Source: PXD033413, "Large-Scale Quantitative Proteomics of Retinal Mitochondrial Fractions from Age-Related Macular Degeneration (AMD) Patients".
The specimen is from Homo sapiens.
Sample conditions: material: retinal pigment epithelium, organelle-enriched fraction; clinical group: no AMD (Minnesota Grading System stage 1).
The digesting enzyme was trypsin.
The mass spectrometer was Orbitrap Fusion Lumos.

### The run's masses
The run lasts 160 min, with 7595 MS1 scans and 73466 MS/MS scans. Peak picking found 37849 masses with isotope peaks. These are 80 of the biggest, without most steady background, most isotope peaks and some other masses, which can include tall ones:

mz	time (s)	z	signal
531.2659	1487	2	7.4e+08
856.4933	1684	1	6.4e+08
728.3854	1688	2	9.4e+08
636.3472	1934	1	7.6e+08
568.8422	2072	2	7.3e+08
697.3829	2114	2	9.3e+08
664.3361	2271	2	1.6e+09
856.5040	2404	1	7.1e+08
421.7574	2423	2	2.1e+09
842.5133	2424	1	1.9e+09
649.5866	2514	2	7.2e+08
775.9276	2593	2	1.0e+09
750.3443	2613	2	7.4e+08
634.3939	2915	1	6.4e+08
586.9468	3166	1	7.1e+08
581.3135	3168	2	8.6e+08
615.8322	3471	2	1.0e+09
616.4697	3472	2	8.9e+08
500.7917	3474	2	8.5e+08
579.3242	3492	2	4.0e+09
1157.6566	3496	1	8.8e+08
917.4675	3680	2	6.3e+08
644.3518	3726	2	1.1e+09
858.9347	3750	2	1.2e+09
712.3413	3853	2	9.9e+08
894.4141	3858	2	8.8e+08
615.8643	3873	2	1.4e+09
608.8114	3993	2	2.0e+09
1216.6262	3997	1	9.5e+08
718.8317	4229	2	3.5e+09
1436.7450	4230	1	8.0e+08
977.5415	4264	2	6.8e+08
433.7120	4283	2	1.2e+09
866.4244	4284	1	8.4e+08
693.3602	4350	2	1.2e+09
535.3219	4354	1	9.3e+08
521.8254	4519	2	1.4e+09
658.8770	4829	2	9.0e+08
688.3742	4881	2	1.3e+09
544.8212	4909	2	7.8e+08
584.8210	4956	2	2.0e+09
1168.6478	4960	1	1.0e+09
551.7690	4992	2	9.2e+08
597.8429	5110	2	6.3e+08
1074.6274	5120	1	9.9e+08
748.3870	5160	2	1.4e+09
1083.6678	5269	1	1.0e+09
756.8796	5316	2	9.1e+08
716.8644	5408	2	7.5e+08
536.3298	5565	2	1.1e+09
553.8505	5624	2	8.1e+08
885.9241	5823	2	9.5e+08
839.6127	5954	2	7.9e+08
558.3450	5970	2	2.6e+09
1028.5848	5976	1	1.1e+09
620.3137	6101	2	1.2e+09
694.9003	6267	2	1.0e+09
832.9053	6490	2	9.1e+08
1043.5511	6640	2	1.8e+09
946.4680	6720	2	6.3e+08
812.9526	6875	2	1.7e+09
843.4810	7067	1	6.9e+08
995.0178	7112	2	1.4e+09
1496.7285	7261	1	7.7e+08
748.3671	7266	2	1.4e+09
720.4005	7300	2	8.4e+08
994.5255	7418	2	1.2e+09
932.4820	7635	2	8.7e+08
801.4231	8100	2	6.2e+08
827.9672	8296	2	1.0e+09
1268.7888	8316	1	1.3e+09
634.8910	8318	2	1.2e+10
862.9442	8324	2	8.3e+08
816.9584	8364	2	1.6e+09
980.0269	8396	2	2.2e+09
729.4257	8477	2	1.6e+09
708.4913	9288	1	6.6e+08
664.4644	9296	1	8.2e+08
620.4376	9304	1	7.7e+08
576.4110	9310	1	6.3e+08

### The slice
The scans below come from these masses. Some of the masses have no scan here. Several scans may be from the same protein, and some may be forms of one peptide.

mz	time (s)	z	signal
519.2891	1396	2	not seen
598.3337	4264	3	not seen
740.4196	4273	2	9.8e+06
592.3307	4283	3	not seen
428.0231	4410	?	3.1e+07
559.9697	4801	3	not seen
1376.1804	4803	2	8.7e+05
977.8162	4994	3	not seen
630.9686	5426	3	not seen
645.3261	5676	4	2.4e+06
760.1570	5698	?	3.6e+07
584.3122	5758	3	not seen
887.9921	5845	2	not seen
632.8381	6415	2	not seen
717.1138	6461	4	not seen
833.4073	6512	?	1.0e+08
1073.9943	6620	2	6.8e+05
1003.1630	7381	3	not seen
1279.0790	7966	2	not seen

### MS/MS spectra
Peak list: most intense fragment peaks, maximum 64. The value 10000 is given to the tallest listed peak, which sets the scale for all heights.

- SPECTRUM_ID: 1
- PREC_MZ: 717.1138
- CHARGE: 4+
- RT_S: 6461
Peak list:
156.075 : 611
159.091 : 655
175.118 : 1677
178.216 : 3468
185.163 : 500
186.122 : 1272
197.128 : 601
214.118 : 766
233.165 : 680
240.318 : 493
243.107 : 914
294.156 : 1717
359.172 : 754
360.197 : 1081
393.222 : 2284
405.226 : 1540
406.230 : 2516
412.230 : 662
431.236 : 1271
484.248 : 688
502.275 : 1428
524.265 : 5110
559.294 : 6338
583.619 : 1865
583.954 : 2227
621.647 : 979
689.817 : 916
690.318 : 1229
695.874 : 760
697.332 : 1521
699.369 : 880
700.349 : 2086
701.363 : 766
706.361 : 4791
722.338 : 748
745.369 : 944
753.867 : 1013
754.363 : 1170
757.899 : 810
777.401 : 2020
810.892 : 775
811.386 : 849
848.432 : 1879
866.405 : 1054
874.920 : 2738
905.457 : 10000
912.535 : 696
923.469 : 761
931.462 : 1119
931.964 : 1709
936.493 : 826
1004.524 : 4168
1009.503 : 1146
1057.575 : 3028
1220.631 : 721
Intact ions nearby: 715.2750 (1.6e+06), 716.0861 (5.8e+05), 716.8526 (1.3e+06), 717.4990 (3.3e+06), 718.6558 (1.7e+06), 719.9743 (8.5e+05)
Fragment ions: 175.118 y1, 360.197 y3, 431.236 y4, 502.275 y5, 559.294 y6, 706.361 y7, 777.401 y8, 848.432 y9, 905.457 y10, 1004.524 y11, 294.156 b3, 393.222 b4, 524.265 b5, 697.332 b13++, 753.867 b14++, 810.892 b15++, 874.920 b16++, 583.619 b16+++, 931.462 b17++, 1009.503 b19++, 745.369 b14-NH3++, 866.405 b16-NH3++, 243.107 int NQ, 583.954 b16+++ 13C, 754.363 b14++ 13C, 811.386 b15++ 13C, 931.964 b17++ 13C
Candidates:
1. HGVVMPDANKENTLNQLVGAAFGAAGQR | almost certain
From: Methylmalonate-semialdehyde/malonate-semialdehyde dehydrogenase [acylating], mitochondrial (ALDH6A1, Q02252)

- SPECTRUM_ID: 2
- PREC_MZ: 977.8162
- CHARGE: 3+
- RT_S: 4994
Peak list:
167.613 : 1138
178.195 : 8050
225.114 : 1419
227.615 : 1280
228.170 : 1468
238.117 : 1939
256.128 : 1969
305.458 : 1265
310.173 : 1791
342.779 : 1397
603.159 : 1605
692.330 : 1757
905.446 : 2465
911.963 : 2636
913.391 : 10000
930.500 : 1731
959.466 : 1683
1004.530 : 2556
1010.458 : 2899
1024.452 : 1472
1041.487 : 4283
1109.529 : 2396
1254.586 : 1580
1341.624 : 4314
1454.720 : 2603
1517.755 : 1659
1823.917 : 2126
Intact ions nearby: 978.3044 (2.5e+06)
Fragment ions: 310.173 y2, 913.391 y7, 1041.487 y8, 1254.586 y10, 1341.624 y11, 1454.720 y12, 911.963 y16++, 228.170 b2, 692.330 b6, 1010.458 b9, 1109.529 b10, 1024.452 y8-NH3, 238.117 int GPT-H2O, 256.128 int GPT
Candidates:
1. VKGYEN(+0.98)GNFVGPTIISNVKPNMTC(+57.02)YK | highly likely
From: Methylmalonate-semialdehyde/malonate-semialdehyde dehydrogenase [acylating], mitochondrial (ALDH6A1, Q02252)

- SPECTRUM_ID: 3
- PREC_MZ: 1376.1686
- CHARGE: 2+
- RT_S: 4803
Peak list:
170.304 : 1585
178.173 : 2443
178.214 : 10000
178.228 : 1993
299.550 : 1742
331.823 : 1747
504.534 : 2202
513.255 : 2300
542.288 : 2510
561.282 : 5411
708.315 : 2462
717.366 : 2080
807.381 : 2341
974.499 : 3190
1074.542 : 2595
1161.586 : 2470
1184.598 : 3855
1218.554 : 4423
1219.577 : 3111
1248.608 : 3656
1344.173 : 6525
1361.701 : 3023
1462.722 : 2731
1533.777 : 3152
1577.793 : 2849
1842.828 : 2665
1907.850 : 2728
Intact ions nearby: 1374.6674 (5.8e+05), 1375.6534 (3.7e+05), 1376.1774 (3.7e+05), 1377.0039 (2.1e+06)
Fragment ions: 561.282 y5, 708.315 y6, 807.381 y7, 1074.542 y10, 1161.586 y11, 1248.608 y12, 1361.701 y13, 1462.722 y14, 1533.777 y15, 717.366 b6, 974.499 b8, 1218.554 b10, 1344.173 prec-CH4SO++
Candidates:
1. TITSQWKEEDATLSSPAVVM(+15.99)PTMGR | highly likely
From: Methylmalonate-semialdehyde/malonate-semialdehyde dehydrogenase [acylating], mitochondrial (ALDH6A1, Q02252)

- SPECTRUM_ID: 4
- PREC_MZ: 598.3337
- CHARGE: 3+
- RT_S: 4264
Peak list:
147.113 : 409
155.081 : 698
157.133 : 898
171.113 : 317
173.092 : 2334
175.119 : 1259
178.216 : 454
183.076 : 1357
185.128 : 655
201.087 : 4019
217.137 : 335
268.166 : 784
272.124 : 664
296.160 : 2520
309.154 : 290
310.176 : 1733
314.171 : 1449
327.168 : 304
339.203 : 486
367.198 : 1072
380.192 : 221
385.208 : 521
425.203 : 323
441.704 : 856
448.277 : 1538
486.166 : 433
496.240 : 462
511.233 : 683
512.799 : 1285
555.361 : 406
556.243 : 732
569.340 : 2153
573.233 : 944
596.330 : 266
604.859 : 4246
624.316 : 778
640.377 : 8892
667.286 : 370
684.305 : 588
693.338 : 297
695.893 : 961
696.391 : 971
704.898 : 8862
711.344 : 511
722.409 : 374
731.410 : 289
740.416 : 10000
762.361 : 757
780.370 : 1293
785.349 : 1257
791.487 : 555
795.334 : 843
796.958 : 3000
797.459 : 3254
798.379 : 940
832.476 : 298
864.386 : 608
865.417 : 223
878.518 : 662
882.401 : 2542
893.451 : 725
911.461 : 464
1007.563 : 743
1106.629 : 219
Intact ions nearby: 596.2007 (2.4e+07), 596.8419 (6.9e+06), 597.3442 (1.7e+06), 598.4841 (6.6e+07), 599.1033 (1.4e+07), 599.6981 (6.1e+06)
Fragment ions: 175.119 y1, 555.361 y5, 448.277 y8++, 512.799 y9++, 569.340 y10++, 604.859 y11++, 640.377 y12++, 704.898 y13++, 740.416 y14++, 796.958 y15++, 832.476 y16++, 201.087 b2, 314.171 b3, 385.208 b4, 791.487 y7-NH3, 878.518 y8-NH3, 1007.563 y9-NH3, 695.893 y13-H2O++, 696.391 y13-NH3++, 731.410 y14-H2O++, 183.076 b2-H2O, 296.160 b3-H2O, 367.198 b4-H2O, 496.240 b5-H2O, 173.092 a2, 157.133 int AL-CO, 185.128 int AL, 272.124 int AEA, 797.459 y15++ 13C
Candidates:
1. EALAEAALESPRPALVR | almost certain
From: Na(+)/H(+) exchange regulatory cofactor NHE-RF1 (NHERF1, O14745)

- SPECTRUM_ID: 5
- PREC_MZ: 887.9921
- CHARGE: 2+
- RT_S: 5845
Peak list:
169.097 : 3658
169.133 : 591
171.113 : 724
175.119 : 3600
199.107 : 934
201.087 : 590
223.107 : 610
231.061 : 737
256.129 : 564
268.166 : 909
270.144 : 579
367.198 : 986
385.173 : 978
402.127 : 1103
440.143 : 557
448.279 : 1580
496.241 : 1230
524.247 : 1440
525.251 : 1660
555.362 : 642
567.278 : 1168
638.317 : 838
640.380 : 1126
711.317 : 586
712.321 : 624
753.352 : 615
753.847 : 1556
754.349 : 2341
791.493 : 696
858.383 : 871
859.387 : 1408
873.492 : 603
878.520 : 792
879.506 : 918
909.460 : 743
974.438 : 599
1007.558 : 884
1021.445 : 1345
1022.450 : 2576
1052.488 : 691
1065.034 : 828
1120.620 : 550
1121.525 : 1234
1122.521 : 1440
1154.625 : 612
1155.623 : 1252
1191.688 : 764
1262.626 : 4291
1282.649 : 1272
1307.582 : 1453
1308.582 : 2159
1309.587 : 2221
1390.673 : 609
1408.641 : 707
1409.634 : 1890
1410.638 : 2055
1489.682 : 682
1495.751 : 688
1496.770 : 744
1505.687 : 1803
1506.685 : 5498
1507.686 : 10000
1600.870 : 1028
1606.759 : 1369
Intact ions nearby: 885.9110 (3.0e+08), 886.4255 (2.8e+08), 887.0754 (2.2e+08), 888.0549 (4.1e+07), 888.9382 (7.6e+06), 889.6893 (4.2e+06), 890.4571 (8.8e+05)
Fragment ions: 175.119 y1, 555.362 y5, 448.279 y8++, 640.380 y12++, 367.198 b4, 496.241 b5, 567.278 b6, 638.317 b7, 1600.870 b16, 791.493 y7-NH3, 878.520 y8-NH3, 1007.558 y9-NH3, 1191.688 y11-NH3, 268.166 a3
Candidates:
1. (-18.01)-EALAEAALESPRPALVR | less likely
From: Na(+)/H(+) exchange regulatory cofactor NHE-RF1 (NHERF1, O14745), if the peptide is right

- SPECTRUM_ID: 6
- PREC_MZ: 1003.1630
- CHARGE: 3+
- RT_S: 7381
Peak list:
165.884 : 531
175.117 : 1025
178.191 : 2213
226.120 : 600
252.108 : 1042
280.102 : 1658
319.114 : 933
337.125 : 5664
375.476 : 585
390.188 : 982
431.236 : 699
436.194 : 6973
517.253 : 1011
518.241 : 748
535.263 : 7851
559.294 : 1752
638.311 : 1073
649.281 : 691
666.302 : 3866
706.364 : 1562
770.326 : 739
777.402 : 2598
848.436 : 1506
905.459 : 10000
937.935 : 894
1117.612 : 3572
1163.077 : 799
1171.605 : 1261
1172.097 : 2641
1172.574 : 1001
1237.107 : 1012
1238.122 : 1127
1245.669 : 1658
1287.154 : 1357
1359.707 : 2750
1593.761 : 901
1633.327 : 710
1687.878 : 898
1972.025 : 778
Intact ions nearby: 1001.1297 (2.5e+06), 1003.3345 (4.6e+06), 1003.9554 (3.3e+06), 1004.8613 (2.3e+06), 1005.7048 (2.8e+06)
Against scan 1, the neutral mass is about 142.04 Da heavier. Shared peaks include that scan's y1, y4, y6, y7, y8, y9 and y10. Moved by the same mass: scan 1's b3 to 436.194 (b4 here), b4 to 535.263 (b5 here), b5 to 666.302 (b6 here).
Fragment ions: 175.117 y1, 431.236 y4, 559.294 y6, 706.364 y7, 777.402 y8, 848.436 y9, 905.459 y10, 1117.612 y12, 1245.669 y13, 1359.707 y14, 1687.878 y17, 1171.605 y23++, 1237.107 y24++, 280.102 b2, 337.125 b3, 436.194 b4, 535.263 b5, 666.302 b6, 1163.077 y23-NH3++, 319.114 b3-H2O, 517.253 b5-H2O, 518.241 b5-NH3, 649.281 b6-NH3, 252.108 a2, 638.311 a6, 1172.097 y23++ 13C
Candidates:
1. (+27.99)-NHGVVMPDANKENTLNQLVGAAFGAAGQR | highly likely
From: Methylmalonate-semialdehyde/malonate-semialdehyde dehydrogenase [acylating], mitochondrial (ALDH6A1, Q02252)

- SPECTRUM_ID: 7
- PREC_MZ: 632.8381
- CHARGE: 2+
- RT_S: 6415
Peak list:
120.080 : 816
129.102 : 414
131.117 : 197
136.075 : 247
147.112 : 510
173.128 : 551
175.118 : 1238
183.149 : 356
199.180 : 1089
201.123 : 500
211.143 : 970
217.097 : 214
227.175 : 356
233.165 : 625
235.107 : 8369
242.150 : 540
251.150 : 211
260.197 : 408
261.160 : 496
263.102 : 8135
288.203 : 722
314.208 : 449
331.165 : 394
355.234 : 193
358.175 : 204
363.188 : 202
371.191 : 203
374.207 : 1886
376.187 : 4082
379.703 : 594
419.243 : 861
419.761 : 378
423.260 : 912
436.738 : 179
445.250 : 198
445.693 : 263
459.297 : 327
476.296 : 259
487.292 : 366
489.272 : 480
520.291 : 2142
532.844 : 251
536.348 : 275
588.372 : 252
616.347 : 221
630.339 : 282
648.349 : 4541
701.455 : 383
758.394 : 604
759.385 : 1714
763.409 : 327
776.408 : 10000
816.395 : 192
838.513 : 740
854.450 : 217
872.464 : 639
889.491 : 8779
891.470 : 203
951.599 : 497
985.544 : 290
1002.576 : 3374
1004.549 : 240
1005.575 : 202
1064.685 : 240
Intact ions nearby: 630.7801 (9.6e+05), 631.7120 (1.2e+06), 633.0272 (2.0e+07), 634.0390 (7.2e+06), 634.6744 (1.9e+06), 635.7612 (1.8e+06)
Fragment ions: 175.118 y1, 288.203 y2, 419.243 y3, 520.291 y4, 648.349 y5, 776.408 y6, 889.491 y7, 445.250 y7++, 1002.576 y8, 263.102 b2, 376.187 b3, 489.272 b4, 630.339 y5-H2O, 758.394 y6-H2O, 759.385 y6-NH3, 379.703 y6-H2O++, 872.464 y7-NH3, 436.738 y7-NH3++, 985.544 y8-NH3, 358.175 b3-H2O, 235.107 a2, 199.180 int LL-CO, 227.175 int LL, 233.165 int FL-CO, 242.150 int LQ, 261.160 int FL, 355.234 int LLQ, 120.080 imm(F)
Candidates:
1. DFLLQQTMLR | almost certain
From: Lactoylglutathione lyase (GLO1, Q04760)

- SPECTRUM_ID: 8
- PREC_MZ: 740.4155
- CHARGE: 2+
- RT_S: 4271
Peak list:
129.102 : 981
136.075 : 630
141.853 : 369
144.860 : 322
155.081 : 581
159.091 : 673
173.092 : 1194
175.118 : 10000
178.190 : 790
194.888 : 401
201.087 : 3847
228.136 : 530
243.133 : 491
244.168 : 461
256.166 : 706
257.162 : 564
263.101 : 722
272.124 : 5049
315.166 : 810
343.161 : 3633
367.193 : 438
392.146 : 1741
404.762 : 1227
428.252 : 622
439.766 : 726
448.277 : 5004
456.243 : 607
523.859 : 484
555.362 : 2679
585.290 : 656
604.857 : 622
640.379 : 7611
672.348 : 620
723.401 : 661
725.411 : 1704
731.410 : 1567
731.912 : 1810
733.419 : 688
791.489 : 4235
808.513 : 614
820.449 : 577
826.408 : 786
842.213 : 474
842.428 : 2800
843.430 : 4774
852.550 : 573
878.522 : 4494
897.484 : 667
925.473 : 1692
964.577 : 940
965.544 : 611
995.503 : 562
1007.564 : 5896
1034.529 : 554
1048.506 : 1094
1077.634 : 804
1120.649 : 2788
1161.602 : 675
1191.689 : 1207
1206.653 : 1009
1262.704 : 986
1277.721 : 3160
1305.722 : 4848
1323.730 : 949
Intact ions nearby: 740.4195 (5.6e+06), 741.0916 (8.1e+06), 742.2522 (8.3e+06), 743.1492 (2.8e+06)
Relative to scan 4, the neutral mass is about 313.16 Da lighter. The peaks in common include scan 4's y1, y5, y8++, y11++ and y12++.
Fragment ions: 175.118 y1, 555.362 y5, 808.513 y7, 404.762 y7++, 448.277 y8++, 604.857 y11++, 640.379 y12++, 201.087 b2, 272.124 b3, 343.161 b4, 456.243 b5, 585.290 b6, 925.473 b9, 1206.653 b12, 1305.722 b13, 257.162 y2-NH3, 791.489 y7-NH3, 878.522 y8-NH3, 439.766 y8-NH3++, 1007.564 y9-NH3, 1120.649 y10-NH3, 1191.689 y11-NH3, 1262.704 y12-NH3, 173.092 a2, 315.166 a4, 428.252 a5, 897.484 a9, 1277.721 a13, 731.410 prec-H2O++, 731.912 prec-NH3++, 243.133 int LE, 256.166 int AAL
Candidates:
1. AEAALESPRPALVR | almost certain
From: Na(+)/H(+) exchange regulatory cofactor NHE-RF1 (NHERF1, O14745)

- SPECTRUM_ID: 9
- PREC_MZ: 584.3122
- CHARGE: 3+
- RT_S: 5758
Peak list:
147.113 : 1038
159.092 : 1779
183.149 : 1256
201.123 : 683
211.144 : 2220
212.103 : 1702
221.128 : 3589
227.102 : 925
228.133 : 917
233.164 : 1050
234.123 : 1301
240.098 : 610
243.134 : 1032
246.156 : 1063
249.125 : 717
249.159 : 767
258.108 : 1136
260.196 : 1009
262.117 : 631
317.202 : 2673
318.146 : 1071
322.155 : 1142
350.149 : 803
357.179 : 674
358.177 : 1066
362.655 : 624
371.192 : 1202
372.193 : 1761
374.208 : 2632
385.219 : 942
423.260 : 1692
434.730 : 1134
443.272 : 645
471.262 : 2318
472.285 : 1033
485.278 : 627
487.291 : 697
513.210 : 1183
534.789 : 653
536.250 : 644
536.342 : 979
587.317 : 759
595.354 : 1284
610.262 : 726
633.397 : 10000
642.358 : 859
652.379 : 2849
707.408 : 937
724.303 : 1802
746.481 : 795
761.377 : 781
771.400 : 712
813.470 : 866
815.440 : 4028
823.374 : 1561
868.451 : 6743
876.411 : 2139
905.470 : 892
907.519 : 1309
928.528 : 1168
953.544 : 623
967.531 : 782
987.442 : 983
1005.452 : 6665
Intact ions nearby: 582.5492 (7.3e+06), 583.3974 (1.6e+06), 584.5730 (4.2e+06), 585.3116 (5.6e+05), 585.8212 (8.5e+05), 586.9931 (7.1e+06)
Fragment ions: 147.113 y1, 260.196 y2, 423.260 y3, 536.342 y4, 633.397 y5, 317.202 y5++, 746.481 y6, 761.377 b6, 876.411 b7, 1005.452 b8, 372.193 b6-H2O++, 987.442 b8-H2O, 374.208 int PLY, 487.291 int IPLY
Candidates:
1. KLFQEDDEIPLYLK | almost certain
From: Cytochrome c oxidase subunit 7A2, mitochondrial (COX7A2, P14406)

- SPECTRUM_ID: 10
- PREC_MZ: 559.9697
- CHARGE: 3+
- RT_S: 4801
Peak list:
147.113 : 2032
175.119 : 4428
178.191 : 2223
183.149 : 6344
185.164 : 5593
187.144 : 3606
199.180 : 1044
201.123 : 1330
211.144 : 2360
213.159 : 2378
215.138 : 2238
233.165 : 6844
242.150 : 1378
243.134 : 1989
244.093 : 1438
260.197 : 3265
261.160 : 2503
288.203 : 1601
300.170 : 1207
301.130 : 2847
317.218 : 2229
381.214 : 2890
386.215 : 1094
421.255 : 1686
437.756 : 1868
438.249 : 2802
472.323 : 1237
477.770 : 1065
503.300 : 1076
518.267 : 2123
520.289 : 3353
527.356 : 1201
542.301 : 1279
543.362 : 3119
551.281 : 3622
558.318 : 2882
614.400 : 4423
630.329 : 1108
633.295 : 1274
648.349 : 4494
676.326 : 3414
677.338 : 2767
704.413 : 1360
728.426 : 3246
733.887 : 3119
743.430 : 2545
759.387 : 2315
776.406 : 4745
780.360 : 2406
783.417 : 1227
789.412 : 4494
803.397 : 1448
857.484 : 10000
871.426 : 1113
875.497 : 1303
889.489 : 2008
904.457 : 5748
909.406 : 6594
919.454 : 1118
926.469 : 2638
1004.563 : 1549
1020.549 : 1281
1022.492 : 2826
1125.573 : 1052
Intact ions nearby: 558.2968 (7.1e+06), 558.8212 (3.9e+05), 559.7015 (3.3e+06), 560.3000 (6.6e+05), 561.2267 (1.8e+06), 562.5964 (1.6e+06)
Against scan 7, this peptide measures about 413.23 Da heavier. The peaks in common include scan 7's y1, y2, y4, y5, y6 and y7. Moved by the same mass: that scan's b2 to 676.326 (b6 here), b3 to 789.412 (b7 here).
Fragment ions: 175.119 y1, 288.203 y2, 520.289 y4, 648.349 y5, 776.406 y6, 889.489 y7, 676.326 b6, 789.412 b7, 630.329 b11++, 759.387 y6-NH3
Candidates:
1. PSTKDFLLQQTMLR | almost certain
From: Lactoylglutathione lyase (GLO1, Q04760)

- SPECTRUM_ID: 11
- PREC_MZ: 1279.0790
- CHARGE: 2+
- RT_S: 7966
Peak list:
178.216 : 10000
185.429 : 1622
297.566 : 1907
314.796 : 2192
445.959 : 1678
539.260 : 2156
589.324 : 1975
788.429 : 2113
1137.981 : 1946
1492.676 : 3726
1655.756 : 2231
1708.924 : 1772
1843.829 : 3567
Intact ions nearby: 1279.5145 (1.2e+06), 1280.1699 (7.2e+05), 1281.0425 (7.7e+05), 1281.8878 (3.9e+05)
Fragment ions: 589.324 y5, 788.429 y7, 1492.676 y13, 1655.756 y14, 1843.829 y16
Candidates:
1. APDPWFSTYDSTC(+57.02)QIAQEIAEK | about even
From: Syntaxin-8 (STX8, Q9UNK0), if the peptide is right

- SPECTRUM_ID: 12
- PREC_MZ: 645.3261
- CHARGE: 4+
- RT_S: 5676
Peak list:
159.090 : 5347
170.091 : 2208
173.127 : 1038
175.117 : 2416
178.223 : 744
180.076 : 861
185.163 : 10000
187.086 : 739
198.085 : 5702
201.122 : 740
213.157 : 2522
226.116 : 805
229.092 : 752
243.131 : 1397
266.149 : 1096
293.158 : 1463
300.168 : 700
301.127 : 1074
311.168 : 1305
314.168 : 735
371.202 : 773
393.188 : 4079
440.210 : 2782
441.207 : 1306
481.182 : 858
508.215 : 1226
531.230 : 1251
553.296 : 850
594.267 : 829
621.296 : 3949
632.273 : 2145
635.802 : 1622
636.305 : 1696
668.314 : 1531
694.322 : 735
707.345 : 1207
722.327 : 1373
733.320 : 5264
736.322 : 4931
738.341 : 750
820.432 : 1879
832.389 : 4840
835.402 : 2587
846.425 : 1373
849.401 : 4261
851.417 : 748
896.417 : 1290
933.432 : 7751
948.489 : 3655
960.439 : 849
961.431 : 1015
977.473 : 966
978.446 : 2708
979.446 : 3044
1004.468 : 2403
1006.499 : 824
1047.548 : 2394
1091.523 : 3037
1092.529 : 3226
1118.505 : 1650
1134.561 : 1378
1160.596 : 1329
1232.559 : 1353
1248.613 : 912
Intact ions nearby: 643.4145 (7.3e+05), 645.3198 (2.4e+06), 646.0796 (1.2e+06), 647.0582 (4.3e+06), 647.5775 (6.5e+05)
Fragment ions: 371.202 y3, 531.230 y4, 632.273 y5, 733.320 y6, 832.389 y7, 933.432 y8, 1004.468 y9, 1118.505 y10, 1232.559 y11, 213.157 b2, 1047.548 b10, 185.163 a2, 226.116 int GAP, 481.182 int PMHD, 594.267 int PMHDL, 707.345 int PMHDLL, 159.090 imm(W)
Candidates:
1. IVGAPMHDLLLWNNATVTTC(+57.02)HSK | almost certain
From: C-1-tetrahydrofolate synthase, cytoplasmic (MTHFD1, P11586)

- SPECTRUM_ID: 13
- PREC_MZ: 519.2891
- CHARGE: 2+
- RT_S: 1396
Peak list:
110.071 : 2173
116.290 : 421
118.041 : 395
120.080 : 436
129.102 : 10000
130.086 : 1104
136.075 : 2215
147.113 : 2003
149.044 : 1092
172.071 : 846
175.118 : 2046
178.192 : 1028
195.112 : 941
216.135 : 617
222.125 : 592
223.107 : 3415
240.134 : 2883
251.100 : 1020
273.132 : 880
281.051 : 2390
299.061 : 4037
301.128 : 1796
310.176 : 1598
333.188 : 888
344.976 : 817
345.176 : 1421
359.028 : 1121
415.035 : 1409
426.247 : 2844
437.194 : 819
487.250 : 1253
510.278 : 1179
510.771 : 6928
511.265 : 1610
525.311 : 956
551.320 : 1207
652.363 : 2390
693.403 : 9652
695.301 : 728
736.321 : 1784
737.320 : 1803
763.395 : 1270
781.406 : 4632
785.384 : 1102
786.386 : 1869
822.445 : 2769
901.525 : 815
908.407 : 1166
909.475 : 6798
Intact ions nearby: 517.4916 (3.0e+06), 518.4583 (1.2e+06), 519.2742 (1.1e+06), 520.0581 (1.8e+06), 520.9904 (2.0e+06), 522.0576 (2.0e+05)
Fragment ions: 175.118 y1, 426.247 y4, 525.311 y5, 693.403 y7, 822.445 y8, 909.475 y9, 216.135 b2, 345.176 b3, 510.771 prec-NH3++
Candidates:
1. KSEPAVGPPR | almost certain
From: Sorbin and SH3 domain-containing protein 2 (SORBS2, O94875)

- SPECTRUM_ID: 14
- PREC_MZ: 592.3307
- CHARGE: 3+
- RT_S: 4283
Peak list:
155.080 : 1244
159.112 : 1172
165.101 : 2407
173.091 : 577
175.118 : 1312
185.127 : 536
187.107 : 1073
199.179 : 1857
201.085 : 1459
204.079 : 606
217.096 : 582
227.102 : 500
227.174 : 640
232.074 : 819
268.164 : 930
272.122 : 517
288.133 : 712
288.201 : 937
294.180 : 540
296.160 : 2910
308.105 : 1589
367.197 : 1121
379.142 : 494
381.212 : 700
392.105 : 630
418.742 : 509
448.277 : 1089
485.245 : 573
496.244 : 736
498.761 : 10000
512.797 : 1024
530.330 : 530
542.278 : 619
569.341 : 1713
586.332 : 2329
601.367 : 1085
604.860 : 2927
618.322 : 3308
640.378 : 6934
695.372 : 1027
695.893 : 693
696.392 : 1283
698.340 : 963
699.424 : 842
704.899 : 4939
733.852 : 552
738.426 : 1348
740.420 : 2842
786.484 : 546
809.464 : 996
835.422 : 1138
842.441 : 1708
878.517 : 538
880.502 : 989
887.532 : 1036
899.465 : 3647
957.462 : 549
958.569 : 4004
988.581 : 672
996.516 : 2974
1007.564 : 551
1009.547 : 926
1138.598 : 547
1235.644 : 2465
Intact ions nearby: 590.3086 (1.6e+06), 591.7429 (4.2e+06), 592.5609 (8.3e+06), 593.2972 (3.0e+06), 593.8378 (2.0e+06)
Relative to scan 4, this peptide measures about 18.01 Da lighter. The peaks in common include scan 4's y1, y8++, y9++, y10++, y11++, y12++, y13++ and y14++. Moved by the same mass: scan 4's b3 to 296.160, b4 to 367.197.
Fragment ions: 175.118 y1, 448.277 y8++, 512.797 y9++, 569.341 y10++, 604.860 y11++, 640.378 y12++, 704.899 y13++, 740.420 y14++, 296.160 b3, 367.197 b4, 496.244 b5, 878.517 y8-NH3, 1007.564 y9-NH3, 695.893 y13-H2O++, 696.392 y13-NH3++, 155.080 a2, 268.164 a3, 586.332 prec-H2O+++, 272.122 int AEA
Candidates:
1. (-18.01)-EALAEAALESPRPALVR | about even
From: Na(+)/H(+) exchange regulatory cofactor NHE-RF1 (NHERF1, O14745), if the peptide is right

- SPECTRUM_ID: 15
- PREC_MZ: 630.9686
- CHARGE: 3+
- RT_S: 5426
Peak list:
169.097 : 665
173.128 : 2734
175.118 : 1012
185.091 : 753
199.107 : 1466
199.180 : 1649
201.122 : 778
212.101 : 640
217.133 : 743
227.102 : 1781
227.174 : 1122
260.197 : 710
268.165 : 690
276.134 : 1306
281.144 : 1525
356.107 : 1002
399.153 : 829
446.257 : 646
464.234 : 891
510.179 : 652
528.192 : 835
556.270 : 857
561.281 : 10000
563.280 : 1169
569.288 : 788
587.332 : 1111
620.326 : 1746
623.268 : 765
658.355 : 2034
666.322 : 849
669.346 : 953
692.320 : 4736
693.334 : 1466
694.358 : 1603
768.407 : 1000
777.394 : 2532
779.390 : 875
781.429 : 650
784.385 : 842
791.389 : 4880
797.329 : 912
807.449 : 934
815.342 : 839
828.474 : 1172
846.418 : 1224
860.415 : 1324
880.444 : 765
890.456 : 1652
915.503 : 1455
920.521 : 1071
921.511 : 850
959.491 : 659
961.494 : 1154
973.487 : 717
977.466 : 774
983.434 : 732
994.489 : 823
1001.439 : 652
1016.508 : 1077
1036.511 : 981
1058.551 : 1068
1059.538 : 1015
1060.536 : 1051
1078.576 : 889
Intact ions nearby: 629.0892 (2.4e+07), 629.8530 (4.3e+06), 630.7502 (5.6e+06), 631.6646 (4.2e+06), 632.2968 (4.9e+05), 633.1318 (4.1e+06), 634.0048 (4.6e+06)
Fragment ions: 175.118 y1, 561.281 y5, 281.144 y5++, 692.320 y6, 791.389 y7, 890.456 y8, 961.494 y9, 1058.551 y10, 1001.439 b10, 356.107 b3-H2O, 528.192 b5-H2O, 815.342 b8-H2O, 983.434 b10-H2O, 268.165 int PAV
Candidates:
1. EEDATLSSPAVVMPTMGR | highly likely
From: Methylmalonate-semialdehyde/malonate-semialdehyde dehydrogenase [acylating], mitochondrial (ALDH6A1, Q02252)

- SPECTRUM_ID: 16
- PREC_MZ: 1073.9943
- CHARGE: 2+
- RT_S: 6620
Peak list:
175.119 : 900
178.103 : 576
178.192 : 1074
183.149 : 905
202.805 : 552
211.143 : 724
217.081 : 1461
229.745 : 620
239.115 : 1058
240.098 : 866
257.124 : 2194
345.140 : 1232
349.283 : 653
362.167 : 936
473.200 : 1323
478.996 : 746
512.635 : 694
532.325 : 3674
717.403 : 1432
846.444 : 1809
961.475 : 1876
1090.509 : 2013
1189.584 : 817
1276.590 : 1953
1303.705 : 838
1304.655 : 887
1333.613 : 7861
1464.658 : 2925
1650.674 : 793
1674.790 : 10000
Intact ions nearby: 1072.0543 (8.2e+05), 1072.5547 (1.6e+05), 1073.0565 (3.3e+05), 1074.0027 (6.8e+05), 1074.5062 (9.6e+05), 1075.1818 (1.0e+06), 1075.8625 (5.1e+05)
Fragment ions: 175.119 y1, 532.325 y4, 717.403 y6, 846.444 y7, 961.475 y8, 1090.509 y9, 1276.590 y10, 1333.613 y11, 1464.658 y12, 1674.790 y14, 217.081 b2, 345.140 b3, 473.200 b4, 183.149 int PL-CO, 211.143 int PL, 257.124 int QQ
Candidates:
1. SEQQPLMGWEDEGQPFIR | almost certain
From: Sodium/potassium/calcium exchanger 5 (SLC24A5, Q71RS6)

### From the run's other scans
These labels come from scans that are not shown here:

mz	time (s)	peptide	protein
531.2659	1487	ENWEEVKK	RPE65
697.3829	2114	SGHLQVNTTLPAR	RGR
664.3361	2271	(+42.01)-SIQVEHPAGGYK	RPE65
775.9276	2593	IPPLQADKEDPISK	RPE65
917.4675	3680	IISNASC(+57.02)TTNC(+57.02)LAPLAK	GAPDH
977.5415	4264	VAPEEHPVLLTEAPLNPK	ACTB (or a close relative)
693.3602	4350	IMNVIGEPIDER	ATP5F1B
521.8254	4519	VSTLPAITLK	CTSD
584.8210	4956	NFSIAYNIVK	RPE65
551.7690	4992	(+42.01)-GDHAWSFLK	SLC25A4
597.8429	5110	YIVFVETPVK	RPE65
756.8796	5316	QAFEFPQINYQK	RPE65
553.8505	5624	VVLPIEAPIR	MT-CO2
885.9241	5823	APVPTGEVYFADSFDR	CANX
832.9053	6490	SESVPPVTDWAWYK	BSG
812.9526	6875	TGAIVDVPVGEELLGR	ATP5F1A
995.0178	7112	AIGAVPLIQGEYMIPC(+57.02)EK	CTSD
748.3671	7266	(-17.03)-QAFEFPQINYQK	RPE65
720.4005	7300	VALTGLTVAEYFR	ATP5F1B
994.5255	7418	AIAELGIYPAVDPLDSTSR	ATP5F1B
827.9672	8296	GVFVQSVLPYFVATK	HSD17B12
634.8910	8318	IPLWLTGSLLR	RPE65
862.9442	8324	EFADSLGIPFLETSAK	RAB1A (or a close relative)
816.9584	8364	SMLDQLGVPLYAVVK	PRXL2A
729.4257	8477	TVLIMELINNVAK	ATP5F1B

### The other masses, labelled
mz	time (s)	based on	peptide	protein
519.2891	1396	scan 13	KSEPAVGPPR	SORBS2
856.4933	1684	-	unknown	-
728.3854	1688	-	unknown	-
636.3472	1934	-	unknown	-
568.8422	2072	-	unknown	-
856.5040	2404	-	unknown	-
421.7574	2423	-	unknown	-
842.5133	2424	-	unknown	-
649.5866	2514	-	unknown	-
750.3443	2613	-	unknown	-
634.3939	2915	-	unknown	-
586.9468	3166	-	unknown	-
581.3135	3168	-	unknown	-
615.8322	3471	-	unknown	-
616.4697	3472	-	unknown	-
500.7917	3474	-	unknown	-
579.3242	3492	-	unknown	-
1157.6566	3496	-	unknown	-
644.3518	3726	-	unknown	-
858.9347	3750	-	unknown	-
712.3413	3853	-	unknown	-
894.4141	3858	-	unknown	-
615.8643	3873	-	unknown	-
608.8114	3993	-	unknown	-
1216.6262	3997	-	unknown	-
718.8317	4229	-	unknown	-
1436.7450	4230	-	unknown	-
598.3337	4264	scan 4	EALAEAALESPRPALVR	NHERF1
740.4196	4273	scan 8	AEAALESPRPALVR	NHERF1
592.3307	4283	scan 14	(-18.01)-EALAEAALESPRPALVR (uncertain)	NHERF1, if the peptide is right
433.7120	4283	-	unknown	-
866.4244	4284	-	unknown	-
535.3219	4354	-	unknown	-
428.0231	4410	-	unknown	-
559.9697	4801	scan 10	PSTKDFLLQQTMLR	GLO1
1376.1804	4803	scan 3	TITSQWKEEDATLSSPAVVM(+15.99)PTMGR	ALDH6A1
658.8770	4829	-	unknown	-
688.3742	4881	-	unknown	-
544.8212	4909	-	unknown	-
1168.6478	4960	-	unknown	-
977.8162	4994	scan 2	VKGYEN(+0.98)GNFVGPTIISNVKPNMTC(+57.02)YK	ALDH6A1
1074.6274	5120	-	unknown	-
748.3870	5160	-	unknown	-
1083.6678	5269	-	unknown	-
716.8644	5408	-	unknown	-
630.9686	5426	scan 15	EEDATLSSPAVVMPTMGR	ALDH6A1
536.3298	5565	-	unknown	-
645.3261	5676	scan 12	IVGAPMHDLLLWNNATVTTC(+57.02)HSK	MTHFD1
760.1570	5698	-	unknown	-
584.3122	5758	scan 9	KLFQEDDEIPLYLK	COX7A2
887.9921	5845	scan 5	(-18.01)-EALAEAALESPRPALVR (only a guess)	NHERF1, if the peptide is right
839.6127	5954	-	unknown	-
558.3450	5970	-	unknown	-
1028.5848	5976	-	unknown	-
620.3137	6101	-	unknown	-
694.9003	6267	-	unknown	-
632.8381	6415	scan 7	DFLLQQTMLR	GLO1
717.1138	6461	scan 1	HGVVMPDANKENTLNQLVGAAFGAAGQR	ALDH6A1
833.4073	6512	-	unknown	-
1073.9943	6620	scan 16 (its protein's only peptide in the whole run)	SEQQPLMGWEDEGQPFIR	SLC24A5 (rests on one peptide)
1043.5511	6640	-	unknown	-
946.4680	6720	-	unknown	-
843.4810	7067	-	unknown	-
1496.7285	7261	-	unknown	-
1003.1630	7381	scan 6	(+27.99)-NHGVVMPDANKENTLNQLVGAAFGAAGQR	ALDH6A1
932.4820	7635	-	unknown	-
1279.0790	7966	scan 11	APDPWFSTYDSTC(+57.02)QIAQEIAEK (uncertain)	STX8, if the peptide is right
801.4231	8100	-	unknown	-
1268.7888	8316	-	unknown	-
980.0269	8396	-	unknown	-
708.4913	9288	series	probably a PEG-type polymer or detergent, in a series 44.026 Da apart in neutral mass	-
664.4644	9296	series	probably a PEG-type polymer or detergent, in a series 44.026 Da apart in neutral mass	-
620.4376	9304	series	probably a PEG-type polymer or detergent, in a series 44.026 Da apart in neutral mass	-
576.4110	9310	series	probably a PEG-type polymer or detergent, in a series 44.026 Da apart in neutral mass	-

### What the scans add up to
- Scans 1, 2, 3, 6 and 15: 5 peptides of Methylmalonate-semialdehyde/malonate-semialdehyde dehydrogenase [acylating], mitochondrial (ALDH6A1, Q02252). These scans cover residues 288-316, 390-415 and 511-535 of its 535 residues.
- Scans 4 and 8: 2 peptides of Na(+)/H(+) exchange regulatory cofactor NHE-RF1 (NHERF1, O14745). These scans cover residues 271-287 of its 358 residues. Scans 5 and 14 may belong here too.
- Scans 7 and 10: 2 peptides of Lactoylglutathione lyase (GLO1, Q04760). These scans cover residues 25-38 of its 184 residues.